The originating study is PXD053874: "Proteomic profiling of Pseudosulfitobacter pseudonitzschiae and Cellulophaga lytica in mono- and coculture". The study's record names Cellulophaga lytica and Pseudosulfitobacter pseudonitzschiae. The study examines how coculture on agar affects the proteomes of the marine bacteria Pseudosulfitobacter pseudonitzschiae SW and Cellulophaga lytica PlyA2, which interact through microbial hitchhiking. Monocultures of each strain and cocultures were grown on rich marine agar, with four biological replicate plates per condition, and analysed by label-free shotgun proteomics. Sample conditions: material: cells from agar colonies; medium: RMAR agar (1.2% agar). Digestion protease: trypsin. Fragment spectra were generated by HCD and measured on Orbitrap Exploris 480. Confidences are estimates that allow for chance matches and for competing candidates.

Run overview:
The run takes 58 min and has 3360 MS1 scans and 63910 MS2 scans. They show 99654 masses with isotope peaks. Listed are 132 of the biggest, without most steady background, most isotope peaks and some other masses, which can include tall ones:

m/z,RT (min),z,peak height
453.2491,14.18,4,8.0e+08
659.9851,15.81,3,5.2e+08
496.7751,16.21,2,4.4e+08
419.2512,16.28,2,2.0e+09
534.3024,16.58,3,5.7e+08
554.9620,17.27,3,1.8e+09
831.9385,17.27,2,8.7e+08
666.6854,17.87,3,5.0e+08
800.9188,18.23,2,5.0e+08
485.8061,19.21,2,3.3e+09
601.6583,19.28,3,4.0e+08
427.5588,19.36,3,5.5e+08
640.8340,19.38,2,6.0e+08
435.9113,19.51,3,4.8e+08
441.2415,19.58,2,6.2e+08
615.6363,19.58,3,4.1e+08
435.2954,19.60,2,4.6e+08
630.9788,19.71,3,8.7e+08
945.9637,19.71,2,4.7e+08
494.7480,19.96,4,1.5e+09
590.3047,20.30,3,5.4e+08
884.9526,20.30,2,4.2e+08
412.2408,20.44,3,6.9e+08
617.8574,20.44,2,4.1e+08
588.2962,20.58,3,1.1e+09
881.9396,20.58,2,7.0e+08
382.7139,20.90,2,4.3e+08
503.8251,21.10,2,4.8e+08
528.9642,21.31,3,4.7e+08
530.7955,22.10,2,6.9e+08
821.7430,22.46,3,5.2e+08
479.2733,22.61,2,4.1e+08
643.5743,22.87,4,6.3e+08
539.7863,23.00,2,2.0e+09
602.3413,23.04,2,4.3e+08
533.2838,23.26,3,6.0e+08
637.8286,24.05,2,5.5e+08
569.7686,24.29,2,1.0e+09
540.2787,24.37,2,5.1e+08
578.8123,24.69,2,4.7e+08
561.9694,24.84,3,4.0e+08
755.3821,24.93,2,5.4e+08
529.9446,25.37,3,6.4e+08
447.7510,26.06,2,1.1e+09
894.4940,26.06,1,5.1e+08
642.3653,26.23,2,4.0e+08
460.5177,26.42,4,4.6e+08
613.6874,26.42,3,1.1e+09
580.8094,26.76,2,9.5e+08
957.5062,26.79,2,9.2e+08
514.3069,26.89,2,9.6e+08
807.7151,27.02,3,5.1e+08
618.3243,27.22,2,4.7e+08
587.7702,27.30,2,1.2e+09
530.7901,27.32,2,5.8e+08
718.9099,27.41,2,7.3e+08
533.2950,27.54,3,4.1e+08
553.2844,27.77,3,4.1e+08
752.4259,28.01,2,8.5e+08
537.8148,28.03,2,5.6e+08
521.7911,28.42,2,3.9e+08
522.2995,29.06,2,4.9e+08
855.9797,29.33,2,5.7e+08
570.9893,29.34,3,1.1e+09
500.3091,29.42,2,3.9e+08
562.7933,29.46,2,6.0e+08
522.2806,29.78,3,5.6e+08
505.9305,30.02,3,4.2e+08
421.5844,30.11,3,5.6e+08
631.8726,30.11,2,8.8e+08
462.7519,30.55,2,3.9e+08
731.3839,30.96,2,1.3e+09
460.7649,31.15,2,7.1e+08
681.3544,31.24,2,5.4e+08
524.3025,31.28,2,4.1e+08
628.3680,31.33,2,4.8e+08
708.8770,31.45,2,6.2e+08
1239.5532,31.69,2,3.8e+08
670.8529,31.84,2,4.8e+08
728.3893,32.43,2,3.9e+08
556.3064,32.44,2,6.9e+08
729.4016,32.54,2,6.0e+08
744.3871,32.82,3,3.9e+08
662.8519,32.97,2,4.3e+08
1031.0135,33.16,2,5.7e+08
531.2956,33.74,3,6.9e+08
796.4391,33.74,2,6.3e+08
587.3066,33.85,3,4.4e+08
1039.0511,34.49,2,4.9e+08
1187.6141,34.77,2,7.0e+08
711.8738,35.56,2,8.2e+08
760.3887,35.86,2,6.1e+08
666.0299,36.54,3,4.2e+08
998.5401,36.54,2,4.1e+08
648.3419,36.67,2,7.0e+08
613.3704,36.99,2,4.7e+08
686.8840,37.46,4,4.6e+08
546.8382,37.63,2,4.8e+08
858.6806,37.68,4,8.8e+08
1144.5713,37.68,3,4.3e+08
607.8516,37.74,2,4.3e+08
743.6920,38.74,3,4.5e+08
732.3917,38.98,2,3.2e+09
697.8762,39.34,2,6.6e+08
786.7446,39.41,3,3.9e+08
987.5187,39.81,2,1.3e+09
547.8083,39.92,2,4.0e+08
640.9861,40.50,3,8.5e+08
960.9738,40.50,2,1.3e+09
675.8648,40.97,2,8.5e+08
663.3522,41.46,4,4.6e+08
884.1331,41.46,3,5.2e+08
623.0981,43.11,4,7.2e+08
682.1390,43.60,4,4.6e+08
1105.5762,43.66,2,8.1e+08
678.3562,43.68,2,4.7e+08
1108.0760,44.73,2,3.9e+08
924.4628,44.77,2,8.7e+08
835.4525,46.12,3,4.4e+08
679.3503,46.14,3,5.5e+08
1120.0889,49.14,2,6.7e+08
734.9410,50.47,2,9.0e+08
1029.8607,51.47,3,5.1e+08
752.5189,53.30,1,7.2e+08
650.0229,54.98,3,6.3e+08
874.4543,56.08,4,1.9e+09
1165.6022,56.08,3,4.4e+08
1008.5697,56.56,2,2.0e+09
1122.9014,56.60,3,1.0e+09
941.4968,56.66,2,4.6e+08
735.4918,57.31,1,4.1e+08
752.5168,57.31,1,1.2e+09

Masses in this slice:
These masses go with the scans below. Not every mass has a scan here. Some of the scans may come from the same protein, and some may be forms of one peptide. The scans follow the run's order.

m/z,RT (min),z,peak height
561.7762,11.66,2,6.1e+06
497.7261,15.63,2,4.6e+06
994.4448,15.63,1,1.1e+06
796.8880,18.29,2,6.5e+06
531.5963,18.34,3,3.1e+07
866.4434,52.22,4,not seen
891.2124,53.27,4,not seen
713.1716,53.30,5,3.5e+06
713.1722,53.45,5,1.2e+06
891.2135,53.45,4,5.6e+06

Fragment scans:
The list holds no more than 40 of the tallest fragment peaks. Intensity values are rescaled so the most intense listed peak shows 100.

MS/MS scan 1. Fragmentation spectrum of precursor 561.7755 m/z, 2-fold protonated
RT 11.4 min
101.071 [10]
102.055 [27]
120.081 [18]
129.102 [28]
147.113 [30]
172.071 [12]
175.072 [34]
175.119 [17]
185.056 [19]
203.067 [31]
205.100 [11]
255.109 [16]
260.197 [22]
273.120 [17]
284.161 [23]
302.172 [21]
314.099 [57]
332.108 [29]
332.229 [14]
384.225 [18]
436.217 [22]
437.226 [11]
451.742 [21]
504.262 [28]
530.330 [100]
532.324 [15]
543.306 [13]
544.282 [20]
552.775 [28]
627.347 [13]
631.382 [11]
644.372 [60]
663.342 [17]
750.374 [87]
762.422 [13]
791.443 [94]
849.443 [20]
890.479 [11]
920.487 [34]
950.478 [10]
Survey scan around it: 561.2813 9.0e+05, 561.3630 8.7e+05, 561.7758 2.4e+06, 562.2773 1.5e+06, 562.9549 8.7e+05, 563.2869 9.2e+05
Sequences that fit:
* DSEFNPTGKK | 0.99
Protein: Xylose isomerase domain-containing protein TIM barrel (Celly_1663, F0RAT1)
Labelled peaks: 147.113 (y1), 332.229 (y3), 530.330 (y5), 644.372 (y6), 791.443 (y7), 920.487 (y8), 504.262 (y9++), 203.067 (b2), 332.108 (b3), 129.102 (y1-H2O), 627.347 (y6-NH3), 451.742 (y8-H2O++), 185.056 (b2-H2O), 314.099 (b3-H2O), 175.072 (a2), 552.775 (p-H2O++), 384.225 (int. PTGK), 102.055 (imm(E)), 120.081 (imm(F))
Another precursor seems to contribute: GNTVSNLSSSR, 2+, precursor 561.28. Ions: 172.071 (b2), 175.119 (y1), 273.120 (b3), 436.217 (y4), 663.342 (y6), 750.374 (y7), 849.443 (y8)

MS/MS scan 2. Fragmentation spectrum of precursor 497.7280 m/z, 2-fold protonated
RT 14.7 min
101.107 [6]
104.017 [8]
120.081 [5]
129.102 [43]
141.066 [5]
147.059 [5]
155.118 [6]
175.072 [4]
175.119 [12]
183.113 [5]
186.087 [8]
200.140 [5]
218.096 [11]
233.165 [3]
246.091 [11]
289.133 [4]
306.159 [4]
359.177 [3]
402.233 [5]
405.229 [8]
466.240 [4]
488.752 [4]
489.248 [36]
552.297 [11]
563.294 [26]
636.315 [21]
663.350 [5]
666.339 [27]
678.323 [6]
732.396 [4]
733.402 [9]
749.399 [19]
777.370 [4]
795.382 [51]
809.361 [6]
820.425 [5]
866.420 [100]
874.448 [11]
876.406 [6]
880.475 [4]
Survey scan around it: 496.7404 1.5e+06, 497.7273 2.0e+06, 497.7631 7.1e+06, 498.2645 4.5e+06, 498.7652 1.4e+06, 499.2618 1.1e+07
Sequences that fit:
* DSEFNPTGK | 0.90
Protein: Xylose isomerase domain-containing protein TIM barrel (Celly_1663, F0RAT1)
Labelled peaks: 402.233 (y4), 663.350 (y6), 129.102 (y1-H2O), 175.072 (a2), 101.107 (imm(K)), 120.081 (imm(F))
Another precursor seems to contribute: KAENFVMR, 2+, precursor 497.76. Ions: 175.119 (y1), 200.140 (b2), 306.159 (y2), 405.229 (y3), 552.297 (y4), 666.339 (y5), 795.382 (y6), 866.420 (y7)

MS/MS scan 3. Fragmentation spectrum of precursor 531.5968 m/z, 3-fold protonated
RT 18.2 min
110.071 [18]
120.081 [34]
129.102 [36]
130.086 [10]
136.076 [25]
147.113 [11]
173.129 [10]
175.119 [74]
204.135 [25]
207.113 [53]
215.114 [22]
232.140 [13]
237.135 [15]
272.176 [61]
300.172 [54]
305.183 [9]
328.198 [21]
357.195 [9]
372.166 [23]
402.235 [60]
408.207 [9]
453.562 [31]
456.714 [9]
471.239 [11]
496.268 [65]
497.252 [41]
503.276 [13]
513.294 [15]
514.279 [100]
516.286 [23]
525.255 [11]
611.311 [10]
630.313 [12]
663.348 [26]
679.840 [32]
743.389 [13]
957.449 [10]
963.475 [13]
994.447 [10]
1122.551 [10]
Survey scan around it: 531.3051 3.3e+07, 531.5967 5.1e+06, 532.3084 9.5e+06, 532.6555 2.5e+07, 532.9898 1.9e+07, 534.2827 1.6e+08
Sequences that fit:
* SFHVKDSEFNPTGK | 0.99
Protein: Xylose isomerase domain-containing protein TIM barrel (Celly_1663, F0RAT1)
Labelled peaks: 147.113 (y1), 204.135 (y2), 305.183 (y3), 402.235 (y4), 516.286 (y5), 663.348 (y6), 994.447 (y9), 1122.551 (y10), 611.311 (y11++), 679.840 (y12++), 453.562 (y12+++), 372.166 (b3), 471.239 (b4), 300.172 (b5++), 129.102 (y1-H2O), 130.086 (y1-NH3), 456.714 (b8-H2O++), 207.113 (a2), 237.135 (int. HV), 110.071 (imm(H)), 120.081 (imm(F))

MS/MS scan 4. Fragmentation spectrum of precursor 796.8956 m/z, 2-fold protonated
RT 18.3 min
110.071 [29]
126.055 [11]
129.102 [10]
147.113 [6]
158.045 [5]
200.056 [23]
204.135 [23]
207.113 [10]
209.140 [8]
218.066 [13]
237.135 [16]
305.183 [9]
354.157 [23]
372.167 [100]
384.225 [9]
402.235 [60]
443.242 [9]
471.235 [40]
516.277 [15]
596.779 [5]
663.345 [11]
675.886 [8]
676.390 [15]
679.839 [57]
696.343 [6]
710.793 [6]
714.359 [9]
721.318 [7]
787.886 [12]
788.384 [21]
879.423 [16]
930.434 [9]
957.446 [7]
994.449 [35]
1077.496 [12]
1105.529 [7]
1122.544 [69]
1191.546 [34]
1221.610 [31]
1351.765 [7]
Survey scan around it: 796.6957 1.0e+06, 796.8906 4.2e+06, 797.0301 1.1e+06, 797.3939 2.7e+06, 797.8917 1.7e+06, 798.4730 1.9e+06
The same neutral mass as scan 3, at another charge and at about the same time. Shared peaks include scan 3's y2, y3, y4, y5, y6, y9, y10 and y12++.
Sequences that fit:
* SFHVKDSEFNPTGK | 0.90
Protein: Xylose isomerase domain-containing protein TIM barrel (Celly_1663, F0RAT1)
Labelled peaks: 147.113 (y1), 204.135 (y2), 305.183 (y3), 402.235 (y4), 516.277 (y5), 663.345 (y6), 879.423 (y8), 994.449 (y9), 1122.544 (y10), 1221.610 (y11), 679.839 (y12++), 372.167 (b3), 471.235 (b4), 714.359 (b6), 930.434 (b8), 1077.496 (b9), 1191.546 (b10), 129.102 (y1-H2O), 384.225 (y4-H2O), 354.157 (b3-H2O), 696.343 (b6-H2O), 207.113 (a2), 443.242 (a4), 787.886 (p-H2O++), 788.384 (p-NH3++), 209.140 (int. HV-CO), 237.135 (int. HV), 110.071 (imm(H))

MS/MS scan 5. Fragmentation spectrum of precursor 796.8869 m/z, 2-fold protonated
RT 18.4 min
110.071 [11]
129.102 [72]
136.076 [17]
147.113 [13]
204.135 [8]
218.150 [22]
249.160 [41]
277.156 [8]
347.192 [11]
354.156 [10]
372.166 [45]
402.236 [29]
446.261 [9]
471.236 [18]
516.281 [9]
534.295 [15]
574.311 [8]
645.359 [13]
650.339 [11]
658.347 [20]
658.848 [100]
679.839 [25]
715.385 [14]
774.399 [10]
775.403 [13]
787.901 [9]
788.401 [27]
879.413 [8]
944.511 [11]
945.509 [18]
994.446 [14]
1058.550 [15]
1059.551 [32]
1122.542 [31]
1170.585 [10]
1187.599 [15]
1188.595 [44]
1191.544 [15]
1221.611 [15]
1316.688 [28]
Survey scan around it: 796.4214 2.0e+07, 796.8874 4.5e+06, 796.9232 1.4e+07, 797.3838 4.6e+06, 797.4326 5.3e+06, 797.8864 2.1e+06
The same neutral mass as scan 3, in a different charge state and at about the same time. Recurring here: that scan's b4, y1, y2, y4, y5, y9, y10 and y12++.
Sequences that fit:
* SFHVKDSEFNPTGK | 0.90
Protein: Xylose isomerase domain-containing protein TIM barrel (Celly_1663, F0RAT1)
Labelled peaks: 147.113 (y1), 204.135 (y2), 402.236 (y4), 516.281 (y5), 879.413 (y8), 994.446 (y9), 1122.542 (y10), 1221.611 (y11), 679.839 (y12++), 372.166 (b3), 471.236 (b4), 1191.544 (b10), 129.102 (y1-H2O), 354.156 (b3-H2O), 110.071 (imm(H))
Another precursor seems to contribute: YIKENGLEAQVEAK, 2+, precursor 796.42. Ions: 218.150 (y2), 277.156 (b2), 347.192 (y3), 446.261 (y4), 534.295 (b4), 645.359 (y6), 774.399 (y7), 944.511 (y9), 1058.550 (y10), 1187.599 (y11)

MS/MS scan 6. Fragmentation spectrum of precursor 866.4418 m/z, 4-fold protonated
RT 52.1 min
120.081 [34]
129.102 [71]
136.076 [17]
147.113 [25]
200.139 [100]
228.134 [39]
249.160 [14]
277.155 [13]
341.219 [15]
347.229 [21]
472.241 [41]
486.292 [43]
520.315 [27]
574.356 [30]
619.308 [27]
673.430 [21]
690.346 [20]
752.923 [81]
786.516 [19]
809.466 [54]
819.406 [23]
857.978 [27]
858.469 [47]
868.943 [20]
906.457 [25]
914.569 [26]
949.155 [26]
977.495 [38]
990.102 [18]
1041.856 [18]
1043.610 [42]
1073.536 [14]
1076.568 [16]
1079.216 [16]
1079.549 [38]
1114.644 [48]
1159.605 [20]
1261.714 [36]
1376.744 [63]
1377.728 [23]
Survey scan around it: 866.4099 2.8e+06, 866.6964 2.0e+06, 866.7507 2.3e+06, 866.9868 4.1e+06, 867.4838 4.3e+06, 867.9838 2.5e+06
Sequences that fit:
* NILYDPSHFVLQQLDYIAFIDHYHPYIK | 0.60
* other | 0.40
Protein: Xylose isomerase domain-containing protein TIM barrel (Celly_1663, F0RAT1), if the peptide is right
Labelled peaks: 147.113 (y1), 520.315 (y4), 1079.216 (y26+++), 228.134 (b2), 341.219 (b3), 619.308 (b5), 129.102 (y1-H2O), 1073.536 (y17-H2O++), 200.139 (a2), 120.081 (imm(F)), 136.076 (imm(Y)), 1079.549 (y26+++ isotope)

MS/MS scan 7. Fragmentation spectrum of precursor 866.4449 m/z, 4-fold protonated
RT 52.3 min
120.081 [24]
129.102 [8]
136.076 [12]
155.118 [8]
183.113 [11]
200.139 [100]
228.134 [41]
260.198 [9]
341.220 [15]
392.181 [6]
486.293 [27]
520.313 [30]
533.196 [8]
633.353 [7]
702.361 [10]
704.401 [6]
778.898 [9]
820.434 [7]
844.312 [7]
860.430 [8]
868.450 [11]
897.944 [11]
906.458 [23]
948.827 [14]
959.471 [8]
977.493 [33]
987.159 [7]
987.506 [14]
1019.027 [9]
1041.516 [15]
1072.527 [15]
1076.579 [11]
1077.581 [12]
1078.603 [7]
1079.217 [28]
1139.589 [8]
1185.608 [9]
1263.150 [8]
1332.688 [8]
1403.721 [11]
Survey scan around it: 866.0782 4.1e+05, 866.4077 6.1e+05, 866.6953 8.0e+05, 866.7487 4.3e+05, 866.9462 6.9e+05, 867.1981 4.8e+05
Sequences that fit:
* NILYDPSHFVLQQLDYIAFIDHYHPYIK | 0.90
Protein: Xylose isomerase domain-containing protein TIM barrel (Celly_1663, F0RAT1)
Labelled peaks: 260.198 (y2), 520.313 (y4), 820.434 (y6), 1072.527 (y8), 1185.608 (y9), 1332.688 (y10), 1403.721 (y11), 702.361 (y11++), 897.944 (y14++), 948.827 (y23+++), 987.159 (y24+++), 1041.516 (y25+++), 1079.217 (y26+++), 228.134 (b2), 341.220 (b3), 1139.589 (b19++), 129.102 (y1-H2O), 200.139 (a2), 392.181 (int. LYD), 120.081 (imm(F)), 136.076 (imm(Y))

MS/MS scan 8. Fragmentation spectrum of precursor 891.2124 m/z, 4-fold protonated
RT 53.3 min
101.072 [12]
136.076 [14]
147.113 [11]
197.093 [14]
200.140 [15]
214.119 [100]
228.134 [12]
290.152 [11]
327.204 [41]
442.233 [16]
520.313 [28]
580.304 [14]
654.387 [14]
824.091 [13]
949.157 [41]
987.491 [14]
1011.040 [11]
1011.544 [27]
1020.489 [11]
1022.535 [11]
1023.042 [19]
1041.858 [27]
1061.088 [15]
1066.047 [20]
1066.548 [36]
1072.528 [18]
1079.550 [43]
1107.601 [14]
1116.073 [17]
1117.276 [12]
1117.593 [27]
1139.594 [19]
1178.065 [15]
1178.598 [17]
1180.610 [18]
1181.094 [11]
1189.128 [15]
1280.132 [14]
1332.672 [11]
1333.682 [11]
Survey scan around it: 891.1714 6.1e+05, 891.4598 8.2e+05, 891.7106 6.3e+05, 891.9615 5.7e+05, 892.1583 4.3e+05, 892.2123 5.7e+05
Against scan 7, this peptide measures about 99.07 Da heavier. Shared peaks include scan 7's y4, y8 and y10. Shifted by that mass, divided by the ion's charge: scan 7's b2 to 327.204 (b3 here), b19++ to 1189.128 (b20++ here).
Sequences that fit:
* VNILYDPSHFVLQQLDYIAFIDHYHPYIK | 0.90
Protein: Xylose isomerase domain-containing protein TIM barrel (Celly_1663, F0RAT1)
Labelled peaks: 147.113 (y1), 520.313 (y4), 1072.528 (y8), 1332.672 (y10), 214.119 (b2), 327.204 (b3), 1189.128 (b20++), 197.093 (b2-NH3), 1180.610 (b20-NH3++), 101.072 (imm(Q)), 136.076 (imm(Y)), 1333.682 (y10 isotope)

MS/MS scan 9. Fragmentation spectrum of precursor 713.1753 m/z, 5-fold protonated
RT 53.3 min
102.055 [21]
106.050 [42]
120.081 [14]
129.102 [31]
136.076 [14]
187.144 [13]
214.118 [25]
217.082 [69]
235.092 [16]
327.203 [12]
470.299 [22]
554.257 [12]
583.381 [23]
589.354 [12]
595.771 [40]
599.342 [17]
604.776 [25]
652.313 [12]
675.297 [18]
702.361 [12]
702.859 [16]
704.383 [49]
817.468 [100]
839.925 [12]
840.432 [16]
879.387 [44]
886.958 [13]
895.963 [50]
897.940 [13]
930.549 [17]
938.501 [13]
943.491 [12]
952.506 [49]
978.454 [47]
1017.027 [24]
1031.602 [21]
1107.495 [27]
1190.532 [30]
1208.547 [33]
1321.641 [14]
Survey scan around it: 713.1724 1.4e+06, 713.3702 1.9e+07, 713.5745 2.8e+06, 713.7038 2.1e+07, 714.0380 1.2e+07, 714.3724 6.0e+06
Sequences that fit:
* VNILYDPSHFVLQQLDYIAFIDHYHPYIK | 0.60
* other | 0.40
Protein: Xylose isomerase domain-containing protein TIM barrel (Celly_1663, F0RAT1), if the peptide is right
Labelled peaks: 702.361 (y11++), 840.432 (y13++), 897.940 (y14++), 214.118 (b2), 327.203 (b3), 129.102 (y1-H2O), 120.081 (imm(F)), 136.076 (imm(Y)), 702.859 (y11++ isotope)
Another precursor seems to contribute: TKSNDEFGVETILDKLLES, 3+, precursor 713.37. Ions: 106.050 (y1), 235.092 (y2), 589.354 (y5), 675.297 (b6), 704.383 (y6), 817.468 (y7), 879.387 (b8), 930.549 (y8), 978.454 (b9), 1031.602 (y9), 1107.495 (b10), 1208.547 (b11)

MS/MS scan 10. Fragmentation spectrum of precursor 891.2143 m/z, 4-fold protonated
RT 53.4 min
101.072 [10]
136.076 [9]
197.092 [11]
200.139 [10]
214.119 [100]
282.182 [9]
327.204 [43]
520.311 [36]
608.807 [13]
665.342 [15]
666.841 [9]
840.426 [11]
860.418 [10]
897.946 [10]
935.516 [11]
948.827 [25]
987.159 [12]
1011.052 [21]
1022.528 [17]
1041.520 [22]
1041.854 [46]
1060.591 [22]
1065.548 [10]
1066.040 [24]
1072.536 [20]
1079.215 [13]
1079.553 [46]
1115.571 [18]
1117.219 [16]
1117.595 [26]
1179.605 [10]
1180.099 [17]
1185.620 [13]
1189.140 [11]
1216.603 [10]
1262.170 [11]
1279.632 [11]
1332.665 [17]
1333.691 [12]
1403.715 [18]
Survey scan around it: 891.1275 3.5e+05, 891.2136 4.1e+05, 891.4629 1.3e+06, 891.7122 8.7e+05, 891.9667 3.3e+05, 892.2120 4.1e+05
The same precursor as scan 8 and at about the same time. The peaks in common include that scan's b2, b3, y4, y8 and y10.
Sequences that fit:
* VNILYDPSHFVLQQLDYIAFIDHYHPYIK | 0.90
Protein: Xylose isomerase domain-containing protein TIM barrel (Celly_1663, F0RAT1)
Labelled peaks: 520.311 (y4), 1072.536 (y8), 1185.620 (y9), 1332.665 (y10), 666.841 (y10++), 1403.715 (y11), 840.426 (y13++), 897.946 (y14++), 1262.170 (y20++), 948.827 (y23+++), 987.159 (y24+++), 1041.520 (y25+++), 1079.215 (y26+++), 214.119 (b2), 327.204 (b3), 1115.571 (b19++), 1179.605 (y19-H2O++), 197.092 (b2-NH3), 1180.099 (b20-H2O++), 101.072 (imm(Q)), 136.076 (imm(Y)), 1041.854 (y25+++ isotope), 1079.553 (y26+++ isotope)

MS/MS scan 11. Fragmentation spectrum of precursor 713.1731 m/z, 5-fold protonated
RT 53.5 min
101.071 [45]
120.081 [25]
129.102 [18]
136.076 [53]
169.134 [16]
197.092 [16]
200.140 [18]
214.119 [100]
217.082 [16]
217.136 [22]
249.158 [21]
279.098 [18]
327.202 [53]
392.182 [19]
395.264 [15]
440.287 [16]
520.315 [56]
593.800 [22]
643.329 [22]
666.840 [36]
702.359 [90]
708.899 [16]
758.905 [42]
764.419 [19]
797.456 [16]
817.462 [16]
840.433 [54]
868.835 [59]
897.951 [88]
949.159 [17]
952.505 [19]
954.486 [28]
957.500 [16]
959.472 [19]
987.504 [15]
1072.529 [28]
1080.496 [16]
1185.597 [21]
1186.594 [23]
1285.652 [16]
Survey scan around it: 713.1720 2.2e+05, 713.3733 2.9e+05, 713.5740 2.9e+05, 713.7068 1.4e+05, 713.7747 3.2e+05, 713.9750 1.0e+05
The same neutral mass as scan 10, at another charge and at about the same time. Shared peaks include scan 10's b2, b3, y4, y8, y9, y10++, y13++ and y14++.
Sequences that fit:
* VNILYDPSHFVLQQLDYIAFIDHYHPYIK | 0.99
Protein: Xylose isomerase domain-containing protein TIM barrel (Celly_1663, F0RAT1)
Labelled peaks: 520.315 (y4), 957.500 (y7), 1072.529 (y8), 1185.597 (y9), 666.840 (y10++), 702.359 (y11++), 758.905 (y12++), 840.433 (y13++), 897.951 (y14++), 954.486 (y15++), 214.119 (b2), 327.202 (b3), 440.287 (b4), 1186.594 (b10), 593.800 (b10++), 1285.652 (b11), 643.329 (b11++), 129.102 (y1-H2O), 197.092 (b2-NH3), 279.098 (int. YD), 392.182 (int. LYD), 101.071 (imm(Q)), 120.081 (imm(F)), 136.076 (imm(Y))

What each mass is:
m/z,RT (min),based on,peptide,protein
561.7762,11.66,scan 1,DSEFNPTGKK,Xylose isomerase domain-containing protein TIM barrel (F0RAT1)
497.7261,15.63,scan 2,DSEFNPTGK,Xylose isomerase domain-containing protein TIM barrel (F0RAT1)
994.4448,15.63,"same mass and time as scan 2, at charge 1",DSEFNPTGK,Xylose isomerase domain-containing protein TIM barrel (F0RAT1)
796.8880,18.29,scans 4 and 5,SFHVKDSEFNPTGK,Xylose isomerase domain-containing protein TIM barrel (F0RAT1)
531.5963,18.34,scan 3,SFHVKDSEFNPTGK,Xylose isomerase domain-containing protein TIM barrel (F0RAT1)
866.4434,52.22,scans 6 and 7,NILYDPSHFVLQQLDYIAFIDHYHPYIK,Xylose isomerase domain-containing protein TIM barrel (F0RAT1)
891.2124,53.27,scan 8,VNILYDPSHFVLQQLDYIAFIDHYHPYIK,Xylose isomerase domain-containing protein TIM barrel (F0RAT1)
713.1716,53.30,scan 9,VNILYDPSHFVLQQLDYIAFIDHYHPYIK (uncertain),"Xylose isomerase domain-containing protein TIM barrel (F0RAT1), if the peptide is right"
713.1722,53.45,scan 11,VNILYDPSHFVLQQLDYIAFIDHYHPYIK,Xylose isomerase domain-containing protein TIM barrel (F0RAT1)
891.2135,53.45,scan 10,VNILYDPSHFVLQQLDYIAFIDHYHPYIK,Xylose isomerase domain-containing protein TIM barrel (F0RAT1)

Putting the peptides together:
- Scans 1, 2, 3, 4, 5, 7, 8, 10 and 11: 5 peptides of Xylose isomerase domain-containing protein TIM barrel (Celly_1663, F0RAT1). These scans cover residues 212-255 of its 350 residues. Scans 6 and 9 may belong here too.